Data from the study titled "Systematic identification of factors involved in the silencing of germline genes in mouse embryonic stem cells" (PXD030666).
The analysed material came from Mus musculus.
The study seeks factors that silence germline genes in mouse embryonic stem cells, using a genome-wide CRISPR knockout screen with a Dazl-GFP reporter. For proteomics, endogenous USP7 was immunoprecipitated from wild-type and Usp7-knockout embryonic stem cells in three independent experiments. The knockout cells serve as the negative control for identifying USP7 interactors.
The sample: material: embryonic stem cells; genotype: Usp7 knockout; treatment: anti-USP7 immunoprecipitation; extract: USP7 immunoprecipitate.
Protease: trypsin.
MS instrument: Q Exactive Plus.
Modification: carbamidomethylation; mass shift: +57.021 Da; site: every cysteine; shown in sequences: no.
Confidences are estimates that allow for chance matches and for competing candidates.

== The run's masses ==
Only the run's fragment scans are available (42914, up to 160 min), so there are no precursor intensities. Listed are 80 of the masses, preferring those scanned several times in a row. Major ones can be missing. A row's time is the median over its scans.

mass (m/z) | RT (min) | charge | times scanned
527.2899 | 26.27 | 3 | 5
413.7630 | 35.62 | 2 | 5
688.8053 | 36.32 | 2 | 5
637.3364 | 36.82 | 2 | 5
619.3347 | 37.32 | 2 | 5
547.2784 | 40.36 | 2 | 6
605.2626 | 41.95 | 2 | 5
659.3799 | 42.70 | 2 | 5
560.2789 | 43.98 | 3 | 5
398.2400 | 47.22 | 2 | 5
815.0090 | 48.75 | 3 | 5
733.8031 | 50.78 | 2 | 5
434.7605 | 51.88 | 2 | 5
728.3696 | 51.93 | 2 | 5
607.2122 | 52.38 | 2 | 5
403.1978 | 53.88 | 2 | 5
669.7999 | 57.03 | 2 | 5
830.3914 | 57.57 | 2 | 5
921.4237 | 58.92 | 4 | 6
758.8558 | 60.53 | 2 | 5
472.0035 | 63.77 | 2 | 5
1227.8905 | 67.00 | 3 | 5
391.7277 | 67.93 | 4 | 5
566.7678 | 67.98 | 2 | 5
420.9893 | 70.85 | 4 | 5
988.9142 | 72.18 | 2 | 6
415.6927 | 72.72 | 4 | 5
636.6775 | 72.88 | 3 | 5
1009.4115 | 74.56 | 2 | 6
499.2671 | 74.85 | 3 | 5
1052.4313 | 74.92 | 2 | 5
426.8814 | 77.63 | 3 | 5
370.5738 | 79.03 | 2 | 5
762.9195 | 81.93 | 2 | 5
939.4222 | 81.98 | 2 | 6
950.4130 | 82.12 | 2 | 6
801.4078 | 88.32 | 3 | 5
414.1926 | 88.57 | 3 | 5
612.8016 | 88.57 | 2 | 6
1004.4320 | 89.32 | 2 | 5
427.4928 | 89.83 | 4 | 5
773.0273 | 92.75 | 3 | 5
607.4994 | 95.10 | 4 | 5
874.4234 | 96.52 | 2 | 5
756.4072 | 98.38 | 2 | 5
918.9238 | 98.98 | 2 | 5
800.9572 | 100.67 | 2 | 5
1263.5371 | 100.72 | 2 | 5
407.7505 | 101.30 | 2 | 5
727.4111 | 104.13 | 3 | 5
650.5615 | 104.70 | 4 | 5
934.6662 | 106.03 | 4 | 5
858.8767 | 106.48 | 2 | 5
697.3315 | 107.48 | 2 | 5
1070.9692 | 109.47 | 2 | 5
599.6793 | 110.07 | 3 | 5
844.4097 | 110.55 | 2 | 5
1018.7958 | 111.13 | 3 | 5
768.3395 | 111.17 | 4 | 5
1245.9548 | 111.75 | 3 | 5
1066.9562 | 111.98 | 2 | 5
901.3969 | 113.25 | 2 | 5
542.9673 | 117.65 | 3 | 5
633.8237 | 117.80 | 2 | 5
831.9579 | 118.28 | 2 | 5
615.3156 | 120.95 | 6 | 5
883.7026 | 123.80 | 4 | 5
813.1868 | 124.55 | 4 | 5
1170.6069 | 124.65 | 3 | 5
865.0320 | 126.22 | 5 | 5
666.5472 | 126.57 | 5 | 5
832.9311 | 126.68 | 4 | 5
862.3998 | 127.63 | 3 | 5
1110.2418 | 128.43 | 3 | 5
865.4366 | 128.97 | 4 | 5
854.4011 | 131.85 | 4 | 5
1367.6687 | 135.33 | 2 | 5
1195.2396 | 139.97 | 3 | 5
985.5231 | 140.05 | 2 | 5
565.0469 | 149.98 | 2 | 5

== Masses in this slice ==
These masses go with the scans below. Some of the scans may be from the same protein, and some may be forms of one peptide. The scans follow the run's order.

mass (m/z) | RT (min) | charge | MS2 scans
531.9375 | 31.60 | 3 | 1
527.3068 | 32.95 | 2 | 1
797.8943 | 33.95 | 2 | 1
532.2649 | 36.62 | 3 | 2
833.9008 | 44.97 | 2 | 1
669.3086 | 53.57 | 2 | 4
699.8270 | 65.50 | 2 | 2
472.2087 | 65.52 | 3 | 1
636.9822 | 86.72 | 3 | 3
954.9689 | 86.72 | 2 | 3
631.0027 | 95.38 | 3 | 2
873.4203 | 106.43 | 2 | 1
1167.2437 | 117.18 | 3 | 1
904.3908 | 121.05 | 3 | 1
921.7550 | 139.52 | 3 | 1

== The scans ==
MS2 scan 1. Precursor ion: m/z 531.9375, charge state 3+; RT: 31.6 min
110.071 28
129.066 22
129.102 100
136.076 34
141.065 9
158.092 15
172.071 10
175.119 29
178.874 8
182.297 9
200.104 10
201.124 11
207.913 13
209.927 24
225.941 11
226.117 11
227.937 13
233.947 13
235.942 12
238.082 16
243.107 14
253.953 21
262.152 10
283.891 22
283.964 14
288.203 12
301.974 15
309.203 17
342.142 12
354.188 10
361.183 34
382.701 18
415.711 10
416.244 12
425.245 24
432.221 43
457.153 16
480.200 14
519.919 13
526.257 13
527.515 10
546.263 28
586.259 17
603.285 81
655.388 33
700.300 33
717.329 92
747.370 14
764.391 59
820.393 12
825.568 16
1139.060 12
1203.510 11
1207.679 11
ID: KKTGYGEINGNAGER, very high
Fragment annotation: AG internal 129.066; b2^2+ 129.102; imm Y 136.076; y1-NH3 158.092; NG internal 172.071; y1 175.119; GNA internal 243.107; y3 361.183; b7^2+ 382.701; y8^2+ 415.711; y4 432.221; prec-NH3^3+ 526.257; y5 546.263; y6-NH3 586.259; y6 603.285; y7-NH3 700.300; y7 717.329; b7-NH3 747.370; b7 764.391

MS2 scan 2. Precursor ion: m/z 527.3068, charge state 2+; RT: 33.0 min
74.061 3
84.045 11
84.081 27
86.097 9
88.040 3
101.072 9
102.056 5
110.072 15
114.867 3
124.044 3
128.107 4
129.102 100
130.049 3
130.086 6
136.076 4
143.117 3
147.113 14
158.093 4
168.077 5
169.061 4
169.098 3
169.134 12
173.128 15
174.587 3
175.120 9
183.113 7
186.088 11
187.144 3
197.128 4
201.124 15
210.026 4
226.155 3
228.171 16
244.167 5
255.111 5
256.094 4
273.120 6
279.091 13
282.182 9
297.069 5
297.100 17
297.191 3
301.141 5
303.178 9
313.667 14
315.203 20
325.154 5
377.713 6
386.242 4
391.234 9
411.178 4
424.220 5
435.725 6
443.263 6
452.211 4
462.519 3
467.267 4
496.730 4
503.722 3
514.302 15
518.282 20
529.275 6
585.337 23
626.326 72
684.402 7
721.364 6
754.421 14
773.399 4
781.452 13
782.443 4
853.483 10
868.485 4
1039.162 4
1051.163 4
ID: VTVKPPEQR, very high
Fragment annotation: imm T 74.061; imm E-H2O 84.045; imm K-NH3 84.081; imm Q 101.072; imm E 102.056; y1-NH3 158.093; a2 173.128; y1 175.120; b2-H2O 183.113; b2 201.124; b3-H2O 282.182; y2 303.178; y5^2+ 313.667; y6^2+ 377.713; PPEQ internal 452.211; y4 529.275; y5 626.326; y6 754.421; y7 853.483

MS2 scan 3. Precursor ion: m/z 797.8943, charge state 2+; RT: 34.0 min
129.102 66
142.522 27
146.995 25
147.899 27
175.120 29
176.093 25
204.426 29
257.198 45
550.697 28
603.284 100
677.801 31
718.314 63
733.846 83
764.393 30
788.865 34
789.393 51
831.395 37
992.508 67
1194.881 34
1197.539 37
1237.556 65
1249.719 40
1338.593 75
Relative to scan 1, the neutral mass is about 0.98 Da heavier. The peaks in common include scan 1's b7, y1 and y6. Shifted by that mass: scan 1's y7 to 718.314.
ID: KKTGYGEIN(deam)GNAGER, very high
Fragment annotation: y1 175.120; b2 257.198; y6 603.284; y7 718.314; y14^2+ 733.846; b7 764.393; prec-NH3^2+ 789.393; y8 831.395; b9 992.508; y12 1237.556; y13 1338.593

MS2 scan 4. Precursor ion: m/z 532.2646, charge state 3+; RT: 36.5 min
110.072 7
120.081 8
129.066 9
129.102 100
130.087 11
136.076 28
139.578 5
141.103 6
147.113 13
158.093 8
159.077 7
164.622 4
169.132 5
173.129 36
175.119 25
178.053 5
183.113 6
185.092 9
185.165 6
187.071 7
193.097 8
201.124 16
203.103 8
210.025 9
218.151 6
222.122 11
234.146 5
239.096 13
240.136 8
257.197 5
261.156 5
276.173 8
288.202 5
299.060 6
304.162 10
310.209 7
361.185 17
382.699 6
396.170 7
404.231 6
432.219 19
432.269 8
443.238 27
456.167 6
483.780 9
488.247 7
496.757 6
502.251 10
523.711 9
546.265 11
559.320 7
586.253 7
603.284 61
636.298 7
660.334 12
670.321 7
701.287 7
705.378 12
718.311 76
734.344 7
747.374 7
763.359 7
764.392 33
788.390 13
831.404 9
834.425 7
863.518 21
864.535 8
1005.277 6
Same neutral mass as scan 3, in a different charge state, but 2 min later. The peaks in common include that scan's b2, b7, y1, y6 and y7.
ID: KKTGYGEIN(deam)GNAGER, very high
Fragment annotation: AG internal 129.066; b2^2+ 129.102; imm Y 136.076; y1-NH3 158.093; TG internal 159.077; y1 175.119; GE internal 187.071; b2 257.197; y2 304.162; y3 361.185; b7^2+ 382.699; y4 432.219; b9-NH3^2+ 488.247; b9^2+ 496.757; y5 546.265; y6-NH3 586.253; y6 603.284; y7-NH3 701.287; y7 718.311; b7-NH3 747.374; b7 764.392

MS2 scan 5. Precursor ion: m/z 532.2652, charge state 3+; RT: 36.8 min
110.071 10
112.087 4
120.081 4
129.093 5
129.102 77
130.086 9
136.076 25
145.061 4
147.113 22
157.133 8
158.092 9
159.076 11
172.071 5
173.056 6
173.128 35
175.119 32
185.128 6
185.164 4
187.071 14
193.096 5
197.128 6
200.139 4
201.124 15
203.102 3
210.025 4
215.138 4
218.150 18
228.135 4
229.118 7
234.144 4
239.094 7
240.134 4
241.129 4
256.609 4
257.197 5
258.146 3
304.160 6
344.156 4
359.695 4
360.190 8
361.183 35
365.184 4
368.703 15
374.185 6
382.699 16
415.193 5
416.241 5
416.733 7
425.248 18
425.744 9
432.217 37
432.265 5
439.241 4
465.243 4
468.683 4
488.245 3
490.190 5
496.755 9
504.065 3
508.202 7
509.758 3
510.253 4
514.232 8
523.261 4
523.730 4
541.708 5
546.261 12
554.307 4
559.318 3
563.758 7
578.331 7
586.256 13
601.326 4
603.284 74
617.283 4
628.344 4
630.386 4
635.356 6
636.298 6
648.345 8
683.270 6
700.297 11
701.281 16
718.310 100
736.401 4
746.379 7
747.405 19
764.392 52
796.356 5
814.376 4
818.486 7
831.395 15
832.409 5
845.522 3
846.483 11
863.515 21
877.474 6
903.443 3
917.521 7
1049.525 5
The same neutral mass as scan 3, at another charge, but 3 min later. The peaks in common include that scan's b2, b7, y1, y6, y7 and y8.
ID: KKTGYGEIN(deam)GNAGER, very high
Fragment annotation: imm R-NH3 112.087; b2^2+ 129.102; imm Y 136.076; N(deam)G-CO internal 145.061; y1-NH3 158.092; TG internal 159.076; GN internal 172.071; N(deam)G internal 173.056; y1 175.119; GE internal 187.071; IN(deam)-CO internal 201.124; IN(deam) internal 229.118; b2 257.197; y2 304.160; y3-NH3 344.156; y3 361.183; b7-NH3^2+ 374.185; b7^2+ 382.699; y4-NH3 415.193; y4 432.217; b8^2+ 439.241; b9-NH3^2+ 488.245; b9^2+ 496.755; y5 546.261; b5 578.331; y6-NH3 586.256; y6 603.284; b6 635.356; y7-H2O 700.297; y7-NH3 701.281; y7 718.310; a7 736.401; b7-H2O 746.379; b7 764.392; y8-NH3 814.376; y8 831.395; b8 877.474; b10 1049.525

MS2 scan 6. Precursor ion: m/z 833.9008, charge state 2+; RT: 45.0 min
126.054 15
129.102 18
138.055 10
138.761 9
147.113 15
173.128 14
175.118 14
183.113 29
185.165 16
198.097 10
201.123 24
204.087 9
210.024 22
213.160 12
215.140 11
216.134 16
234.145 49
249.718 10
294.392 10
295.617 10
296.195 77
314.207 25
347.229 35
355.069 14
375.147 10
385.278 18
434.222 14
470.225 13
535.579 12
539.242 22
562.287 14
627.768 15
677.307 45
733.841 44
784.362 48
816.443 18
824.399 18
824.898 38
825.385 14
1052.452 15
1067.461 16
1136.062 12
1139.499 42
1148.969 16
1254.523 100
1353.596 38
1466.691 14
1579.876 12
ID: VTLVDSSCKDQAESK, very high
Fragment annotation: y1-H2O 129.102; y1 147.113; a2 173.128; b2-H2O 183.113; LV-CO internal 185.165; b2 201.123; LV internal 213.160; TL internal 215.140; y2-H2O 216.134; y2 234.145; b3-H2O 296.195; b3 314.207; y4 434.222; y5 562.287; y11^2+ 627.768; y6 677.307; y13^2+ 733.841; y14^2+ 784.362; prec-H2O^2+ 824.898; prec-NH3^2+ 825.385; y9 1052.452; y10 1139.499; y11 1254.523; y12 1353.596; y13 1466.691

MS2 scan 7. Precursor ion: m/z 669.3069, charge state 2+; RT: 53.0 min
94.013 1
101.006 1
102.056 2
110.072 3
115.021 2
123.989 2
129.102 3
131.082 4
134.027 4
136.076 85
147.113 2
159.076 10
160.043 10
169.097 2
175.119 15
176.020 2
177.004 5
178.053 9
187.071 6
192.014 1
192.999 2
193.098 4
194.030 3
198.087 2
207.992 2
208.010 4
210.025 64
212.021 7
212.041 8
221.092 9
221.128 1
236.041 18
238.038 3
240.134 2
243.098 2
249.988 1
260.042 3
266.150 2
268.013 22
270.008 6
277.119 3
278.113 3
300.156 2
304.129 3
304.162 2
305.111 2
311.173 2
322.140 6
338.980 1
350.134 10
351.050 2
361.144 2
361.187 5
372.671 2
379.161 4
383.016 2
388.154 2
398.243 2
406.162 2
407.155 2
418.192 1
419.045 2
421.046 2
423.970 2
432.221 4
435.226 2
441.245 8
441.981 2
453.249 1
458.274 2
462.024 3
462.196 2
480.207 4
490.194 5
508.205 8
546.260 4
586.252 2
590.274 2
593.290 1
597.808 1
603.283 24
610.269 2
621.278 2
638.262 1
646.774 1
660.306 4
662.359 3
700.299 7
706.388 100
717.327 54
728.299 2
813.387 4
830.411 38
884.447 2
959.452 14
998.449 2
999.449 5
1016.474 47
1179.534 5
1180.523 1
Compared with scan 1, this peptide measures about 256.19 Da lighter. Recurring here: scan 1's y1, y3, y4, y5, y6 and y7. Moved by the same mass: scan 1's b7 to 508.205 (b5 here).
ID: TGYGEINGNAGER, very high
Fragment annotation: imm E 102.056; a2 131.082; imm Y 136.076; b2 159.076; y1 175.119; GE internal 187.071; GY-CO internal 193.098; GY internal 221.092; GYG internal 278.113; GEI internal 300.156; b3-H2O 304.129; y2 304.162; b3 322.140; YGE internal 350.134; y3 361.187; b4 379.161; GYGE internal 407.155; y4 432.221; a5 480.207; b5-H2O 490.194; b5 508.205; y5 546.260; y6-NH3 586.252; y11^2+ 590.274; y6 603.283; y12-NH3^2+ 610.269; prec-H2O^2+ 660.306; y7-NH3 700.299; y7 717.327; y8-NH3 813.387; y8 830.411; y9 959.452; y10-NH3 999.449; y10 1016.474; y11 1179.534

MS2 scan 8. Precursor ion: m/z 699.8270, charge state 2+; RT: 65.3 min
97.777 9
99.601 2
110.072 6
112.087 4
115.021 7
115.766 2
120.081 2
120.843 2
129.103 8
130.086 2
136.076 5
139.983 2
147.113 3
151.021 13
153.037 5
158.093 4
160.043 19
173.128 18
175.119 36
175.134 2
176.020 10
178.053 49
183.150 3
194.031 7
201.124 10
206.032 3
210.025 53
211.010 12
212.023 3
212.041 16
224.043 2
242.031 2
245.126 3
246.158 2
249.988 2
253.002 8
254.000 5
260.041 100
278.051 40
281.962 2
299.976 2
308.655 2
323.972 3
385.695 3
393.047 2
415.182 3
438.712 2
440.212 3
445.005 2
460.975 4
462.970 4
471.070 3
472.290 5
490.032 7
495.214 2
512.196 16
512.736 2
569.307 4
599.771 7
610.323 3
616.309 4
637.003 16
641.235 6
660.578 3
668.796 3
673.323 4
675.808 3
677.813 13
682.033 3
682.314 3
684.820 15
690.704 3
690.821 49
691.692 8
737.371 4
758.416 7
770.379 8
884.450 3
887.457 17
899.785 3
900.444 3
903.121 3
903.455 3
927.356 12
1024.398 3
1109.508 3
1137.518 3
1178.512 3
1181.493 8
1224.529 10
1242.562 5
ID: SLSSDEATNPISR with a sodium ion in place of a proton (+21.982 Da) (unlocalised), high
Fragment annotation: imm R-NH3 112.087; y1-NH3 158.093; a2 173.128; y1 175.119; b2 201.124; y2-NH3 245.126; y4 472.290; b5 512.196; y9^2+ 512.736; y5-NH3 569.307; y11^2+ 599.771; b6 641.235; prec-H2O^2+ 690.821; y7 758.416; y8 887.457; b9 927.356; a11 1109.508; b11 1137.518; y11-NH3 1181.493; b12 1224.529

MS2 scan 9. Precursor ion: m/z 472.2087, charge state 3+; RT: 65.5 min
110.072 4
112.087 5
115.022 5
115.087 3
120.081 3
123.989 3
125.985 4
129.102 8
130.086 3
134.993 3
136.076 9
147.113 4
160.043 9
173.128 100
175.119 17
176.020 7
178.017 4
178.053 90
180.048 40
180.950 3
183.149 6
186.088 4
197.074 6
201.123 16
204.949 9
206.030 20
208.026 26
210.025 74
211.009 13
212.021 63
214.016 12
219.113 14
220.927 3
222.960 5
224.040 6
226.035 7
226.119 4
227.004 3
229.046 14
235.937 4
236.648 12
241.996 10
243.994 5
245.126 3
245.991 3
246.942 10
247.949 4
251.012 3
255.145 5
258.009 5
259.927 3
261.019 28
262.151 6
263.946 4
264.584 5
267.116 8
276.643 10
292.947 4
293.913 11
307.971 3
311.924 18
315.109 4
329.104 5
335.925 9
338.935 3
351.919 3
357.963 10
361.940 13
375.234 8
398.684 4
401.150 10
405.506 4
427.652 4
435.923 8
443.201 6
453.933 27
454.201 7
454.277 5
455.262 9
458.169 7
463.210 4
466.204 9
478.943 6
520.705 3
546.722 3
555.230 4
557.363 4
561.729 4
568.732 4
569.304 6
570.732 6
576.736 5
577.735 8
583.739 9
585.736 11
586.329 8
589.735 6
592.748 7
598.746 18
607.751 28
ID: no peptide assigned

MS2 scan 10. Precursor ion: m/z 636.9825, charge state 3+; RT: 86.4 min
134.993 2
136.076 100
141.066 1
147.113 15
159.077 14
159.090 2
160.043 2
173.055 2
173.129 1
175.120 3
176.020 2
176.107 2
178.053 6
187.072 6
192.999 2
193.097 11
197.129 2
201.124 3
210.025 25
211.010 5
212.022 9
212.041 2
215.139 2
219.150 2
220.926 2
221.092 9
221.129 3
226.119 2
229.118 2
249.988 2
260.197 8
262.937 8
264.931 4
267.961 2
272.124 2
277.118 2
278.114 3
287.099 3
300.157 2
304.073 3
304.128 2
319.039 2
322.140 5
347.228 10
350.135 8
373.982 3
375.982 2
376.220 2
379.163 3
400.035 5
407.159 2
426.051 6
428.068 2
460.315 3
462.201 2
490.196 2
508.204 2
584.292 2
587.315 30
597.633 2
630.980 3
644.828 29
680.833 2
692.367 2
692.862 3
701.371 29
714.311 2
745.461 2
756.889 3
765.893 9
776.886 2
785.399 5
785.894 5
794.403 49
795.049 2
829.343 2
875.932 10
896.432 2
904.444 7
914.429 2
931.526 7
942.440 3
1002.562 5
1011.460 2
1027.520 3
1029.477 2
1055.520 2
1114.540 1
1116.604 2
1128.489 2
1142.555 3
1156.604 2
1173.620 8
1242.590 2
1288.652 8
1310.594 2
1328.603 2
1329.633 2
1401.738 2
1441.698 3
Compared with scan 7, the neutral mass is about 571.33 Da heavier. The peaks in common include scan 7's b2, b3, b4 and b5. Shifted by that mass, divided by the ion's charge: scan 7's y7 to 1288.652 (y12 here), y8 to 1401.738 (y13 here), y11^2+ to 875.932 (y16^2+ here).
ID: TGYGEIN(deam)GNAGEREISLK, very high
Fragment annotation: imm Y 136.076; b2-H2O 141.066; y1 147.113; b2 159.077; N(deam)G internal 173.055; IS-CO internal 173.129; GE internal 187.072; GY-CO internal 193.097; IS internal 201.124; GY internal 221.092; IN(deam) internal 229.118; y2 260.197; GYG internal 278.114; N(deam)GN internal 287.099; GEI internal 300.157; b3-H2O 304.128; b3 322.140; y3 347.228; YGE internal 350.135; b4 379.163; GYGE internal 407.159; y4 460.315; b5-H2O 490.196; b5 508.204; y16^3+ 584.292; y11^2+ 587.315; prec-H2O^3+ 630.980; y12^2+ 644.828; y13-H2O^2+ 692.367; y13-NH3^2+ 692.862; y13^2+ 701.371; y6 745.461; y14-H2O^2+ 756.889; y14^2+ 765.893; y15-H2O^2+ 785.399; y15-NH3^2+ 785.894; y15^2+ 794.403; y16^2+ 875.932; y17^2+ 904.444; y8 931.526; y9 1002.562; y10 1116.604; y11-NH3 1156.604; y11 1173.620; y12 1288.652; y13 1401.738

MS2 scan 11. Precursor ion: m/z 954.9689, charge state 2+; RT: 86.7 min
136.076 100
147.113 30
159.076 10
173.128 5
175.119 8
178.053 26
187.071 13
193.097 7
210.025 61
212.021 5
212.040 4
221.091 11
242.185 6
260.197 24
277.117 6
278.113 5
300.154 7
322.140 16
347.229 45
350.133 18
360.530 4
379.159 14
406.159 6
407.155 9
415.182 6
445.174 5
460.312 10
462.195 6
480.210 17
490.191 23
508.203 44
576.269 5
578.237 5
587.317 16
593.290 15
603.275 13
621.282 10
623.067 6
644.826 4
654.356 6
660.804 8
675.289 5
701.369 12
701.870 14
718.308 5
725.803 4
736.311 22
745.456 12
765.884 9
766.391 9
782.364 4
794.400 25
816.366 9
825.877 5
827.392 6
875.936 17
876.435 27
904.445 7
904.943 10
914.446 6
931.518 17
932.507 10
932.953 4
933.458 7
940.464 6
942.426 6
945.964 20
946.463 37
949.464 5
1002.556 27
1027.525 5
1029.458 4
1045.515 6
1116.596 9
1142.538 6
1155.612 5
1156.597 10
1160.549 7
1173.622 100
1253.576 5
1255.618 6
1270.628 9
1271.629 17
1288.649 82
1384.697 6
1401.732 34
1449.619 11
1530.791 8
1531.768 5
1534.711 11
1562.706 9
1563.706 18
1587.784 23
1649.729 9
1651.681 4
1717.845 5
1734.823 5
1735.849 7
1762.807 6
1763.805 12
The same neutral mass as scan 10, in a different charge state and at about the same time. The peaks in common include scan 10's y12, y12^2+, y13, y13^2+, y14^2+, y15^2+, y16^2+ and y17^2+.
ID: TGYGEIN(deam)GNAGEREISLK, very high
Fragment annotation: imm Y 136.076; y1 147.113; b2 159.076; GE internal 187.071; GY-CO internal 193.097; GY internal 221.091; y2-H2O 242.185; y2 260.197; GYG internal 278.113; GEI internal 300.154; b3 322.140; y3 347.229; YGE internal 350.133; b4 379.159; GYGE internal 407.155; GEIN(deam) internal 415.182; y4 460.312; a5 480.210; b5-H2O 490.191; b5 508.203; y11^2+ 587.317; a6 593.290; b6-H2O 603.275; b6 621.282; y12^2+ 644.826; y13^2+ 701.369; y13^2+ isotope 701.870; b7-H2O 718.308; b7 736.311; y6 745.456; y14^2+ 765.884; y14^2+ isotope 766.391; y15^2+ 794.400; b16-H2O^2+ 816.366; y16^2+ 875.936; y16^2+ isotope 876.435; y17^2+ 904.445; y17^2+ isotope 904.943; y8 931.518; prec-H2O^2+ 945.964; prec-NH3^2+ 946.463; y9 1002.556; y10 1116.596; y11-H2O 1155.612; y11-NH3 1156.597; y11 1173.622; y12-H2O 1270.628; y12-NH3 1271.629; y12 1288.649; y13-NH3 1384.697; y13 1401.732; b14 1449.619; y14 1530.791; a15 1534.711; b15 1562.706; y15 1587.784; b16 1649.729; a17 1734.823; b17 1762.807; b17 isotope 1763.805

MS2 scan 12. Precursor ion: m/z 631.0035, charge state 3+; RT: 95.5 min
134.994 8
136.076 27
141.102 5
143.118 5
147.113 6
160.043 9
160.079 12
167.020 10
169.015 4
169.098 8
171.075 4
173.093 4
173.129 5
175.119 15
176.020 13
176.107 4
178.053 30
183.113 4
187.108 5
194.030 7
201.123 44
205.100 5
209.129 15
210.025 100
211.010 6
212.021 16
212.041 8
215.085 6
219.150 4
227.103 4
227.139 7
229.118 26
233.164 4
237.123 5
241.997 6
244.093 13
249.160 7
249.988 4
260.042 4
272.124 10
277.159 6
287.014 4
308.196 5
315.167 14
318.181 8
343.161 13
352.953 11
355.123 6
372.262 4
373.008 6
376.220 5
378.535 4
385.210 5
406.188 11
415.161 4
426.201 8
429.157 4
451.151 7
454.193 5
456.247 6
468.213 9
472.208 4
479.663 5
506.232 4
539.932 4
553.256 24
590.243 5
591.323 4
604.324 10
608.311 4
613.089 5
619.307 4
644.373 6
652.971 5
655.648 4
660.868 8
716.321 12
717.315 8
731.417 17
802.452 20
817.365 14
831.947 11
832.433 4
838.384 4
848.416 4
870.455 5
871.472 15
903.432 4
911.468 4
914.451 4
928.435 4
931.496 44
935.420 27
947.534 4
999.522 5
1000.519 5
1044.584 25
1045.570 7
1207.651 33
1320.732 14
ID: VEAGDVIYIEANSGAVKR, very high
Fragment annotation: imm Y 136.076; y1 175.119; a2 201.123; b2 229.118; AGD internal 244.093; GDV internal 272.124; SGAV internal 315.167; AGDV internal 343.161; VIY internal 376.220; GDVI internal 385.210; b5-H2O 454.193; b5 472.208; b6-H2O 553.256; y11^2+ 604.324; y12^2+ 660.868; y7 731.417; y8 802.452; y16^2+ 831.947; y9 931.496; y10 1044.584; y11 1207.651; y12 1320.732

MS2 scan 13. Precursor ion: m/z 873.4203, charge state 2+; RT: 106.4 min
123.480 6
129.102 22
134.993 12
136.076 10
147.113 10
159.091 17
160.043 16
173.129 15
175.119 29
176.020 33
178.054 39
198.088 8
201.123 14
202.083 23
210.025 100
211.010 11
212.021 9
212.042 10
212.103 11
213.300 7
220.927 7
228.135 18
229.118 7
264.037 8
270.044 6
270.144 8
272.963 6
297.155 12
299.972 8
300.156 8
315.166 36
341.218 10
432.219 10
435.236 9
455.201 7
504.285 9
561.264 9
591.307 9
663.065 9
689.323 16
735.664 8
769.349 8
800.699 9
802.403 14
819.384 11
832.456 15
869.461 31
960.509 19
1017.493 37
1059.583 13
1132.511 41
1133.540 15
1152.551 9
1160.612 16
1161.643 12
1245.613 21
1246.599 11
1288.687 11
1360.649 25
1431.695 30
ID: NSLADLDSQLQEQER, very high
Fragment annotation: y1 175.119; b2 202.083; b3-H2O 297.155; LAD internal 300.156; b3 315.166; y3 432.219; y4 561.264; y5 689.323; y6 802.403; y8 1017.493; y9 1132.511; y10 1245.613; y11 1360.649; y12 1431.695

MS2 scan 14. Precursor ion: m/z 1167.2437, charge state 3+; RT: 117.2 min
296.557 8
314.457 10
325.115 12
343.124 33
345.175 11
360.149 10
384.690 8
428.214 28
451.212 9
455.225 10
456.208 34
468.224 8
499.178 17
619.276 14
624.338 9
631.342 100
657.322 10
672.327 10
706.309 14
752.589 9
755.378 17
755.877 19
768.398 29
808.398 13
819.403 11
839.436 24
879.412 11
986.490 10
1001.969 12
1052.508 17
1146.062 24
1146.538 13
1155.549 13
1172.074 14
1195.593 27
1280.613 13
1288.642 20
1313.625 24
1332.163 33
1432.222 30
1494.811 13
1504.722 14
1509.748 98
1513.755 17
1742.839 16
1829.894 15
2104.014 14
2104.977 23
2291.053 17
ID: unidentified

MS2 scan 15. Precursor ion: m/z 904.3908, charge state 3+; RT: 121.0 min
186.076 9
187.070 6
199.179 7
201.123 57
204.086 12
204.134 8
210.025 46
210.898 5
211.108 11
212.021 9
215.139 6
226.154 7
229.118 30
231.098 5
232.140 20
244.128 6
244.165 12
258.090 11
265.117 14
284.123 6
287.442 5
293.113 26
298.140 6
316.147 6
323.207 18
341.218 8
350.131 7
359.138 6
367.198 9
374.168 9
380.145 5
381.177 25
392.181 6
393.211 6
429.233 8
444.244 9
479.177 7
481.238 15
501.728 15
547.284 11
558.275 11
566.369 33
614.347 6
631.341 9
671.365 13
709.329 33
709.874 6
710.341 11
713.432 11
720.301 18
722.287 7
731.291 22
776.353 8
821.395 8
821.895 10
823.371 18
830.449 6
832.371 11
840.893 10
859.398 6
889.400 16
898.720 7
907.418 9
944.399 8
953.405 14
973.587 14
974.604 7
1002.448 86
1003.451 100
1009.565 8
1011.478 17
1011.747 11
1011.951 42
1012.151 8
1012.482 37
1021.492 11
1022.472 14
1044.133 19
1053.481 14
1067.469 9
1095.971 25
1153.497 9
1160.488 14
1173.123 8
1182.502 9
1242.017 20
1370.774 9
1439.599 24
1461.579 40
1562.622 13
ID: EVYEGEVTELTPCETENPMGGYGK with a sodium ion in place of a proton (+21.982 Da) (unlocalised), high
Fragment annotation: a2 201.123; y2 204.134; b2-H2O 211.108; b2 229.118; YEG internal 350.131; TPC internal 359.138; y3 367.198; b3-H2O 374.168; b3 392.181; YEGE internal 479.177; y5 481.238; y7 709.329; y13-H2O^2+ 722.287; y13^2+ 731.291; y8 823.371; b8-H2O 889.400; prec-NH3^3+ 898.720; b8 907.418; y17-H2O^2+ 944.399; y17^2+ 953.405; y10 1053.481; y19^2+ 1067.469; y20^2+ 1095.971; y21^2+ 1160.488; y22^2+ 1242.017; y13 1461.579; y14 1562.622

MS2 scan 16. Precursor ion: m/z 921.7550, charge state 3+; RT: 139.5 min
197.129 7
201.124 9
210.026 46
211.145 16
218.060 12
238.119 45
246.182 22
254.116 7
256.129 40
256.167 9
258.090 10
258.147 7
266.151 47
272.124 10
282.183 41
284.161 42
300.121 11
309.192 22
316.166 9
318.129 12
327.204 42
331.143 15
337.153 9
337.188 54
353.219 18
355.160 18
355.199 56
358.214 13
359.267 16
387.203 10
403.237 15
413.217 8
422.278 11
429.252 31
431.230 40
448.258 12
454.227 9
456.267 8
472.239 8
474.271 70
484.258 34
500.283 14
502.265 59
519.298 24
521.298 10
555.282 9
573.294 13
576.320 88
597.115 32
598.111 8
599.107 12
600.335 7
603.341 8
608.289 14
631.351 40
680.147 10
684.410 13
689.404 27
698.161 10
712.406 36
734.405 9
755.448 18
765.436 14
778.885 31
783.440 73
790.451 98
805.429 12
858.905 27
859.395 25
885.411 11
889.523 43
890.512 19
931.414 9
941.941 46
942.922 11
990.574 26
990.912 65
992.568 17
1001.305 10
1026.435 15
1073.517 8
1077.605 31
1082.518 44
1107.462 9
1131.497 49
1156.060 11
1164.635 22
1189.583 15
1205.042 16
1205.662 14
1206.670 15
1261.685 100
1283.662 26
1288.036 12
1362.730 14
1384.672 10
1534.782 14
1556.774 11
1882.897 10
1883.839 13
ID: unassigned

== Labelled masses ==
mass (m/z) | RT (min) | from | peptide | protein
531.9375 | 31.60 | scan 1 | KKTGYGEINGNAGER | Nufip2
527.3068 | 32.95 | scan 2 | VTVKPPEQR | Plekha7
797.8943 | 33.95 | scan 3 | KKTGYGEIN(deam)GNAGER | Nufip2
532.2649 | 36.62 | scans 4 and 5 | KKTGYGEIN(deam)GNAGER | Nufip2
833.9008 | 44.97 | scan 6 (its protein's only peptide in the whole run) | VTLVDSSCKDQAESK | Mageb4 (rests on one peptide)
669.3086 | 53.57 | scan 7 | TGYGEINGNAGER | Nufip2
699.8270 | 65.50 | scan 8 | SLSSDEATNPISR + a sodium ion in place of a proton (+21.982 Da) (site open) | Nufip2
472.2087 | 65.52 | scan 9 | not assigned | -
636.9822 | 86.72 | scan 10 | TGYGEIN(deam)GNAGEREISLK | Nufip2
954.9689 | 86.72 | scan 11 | TGYGEIN(deam)GNAGEREISLK | Nufip2
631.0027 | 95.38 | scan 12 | VEAGDVIYIEANSGAVKR | Ruvbl1
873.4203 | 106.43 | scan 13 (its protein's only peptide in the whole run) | NSLADLDSQLQEQER | Plekha7 (or a close relative) (rests on one peptide)
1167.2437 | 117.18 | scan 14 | not assigned | -
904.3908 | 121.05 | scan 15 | EVYEGEVTELTPCETENPMGGYGK with a sodium ion in place of a proton (+21.982 Da) (unlocalised) | Ruvbl1
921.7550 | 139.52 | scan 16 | not assigned | -

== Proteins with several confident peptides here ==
- Scans 1, 3, 4, 5, 7, 8, 10 and 11: 4 peptides of FMR1-interacting protein NUFIP2 (Nufip2, Q5F2E7). These scans cover residues 91-123 of its 692 residues.
- Scans 12 and 15: 2 peptides of RuvB-like 1 (Ruvbl1, P60122). These scans cover residues 129-152 and 185-202 of its 456 residues.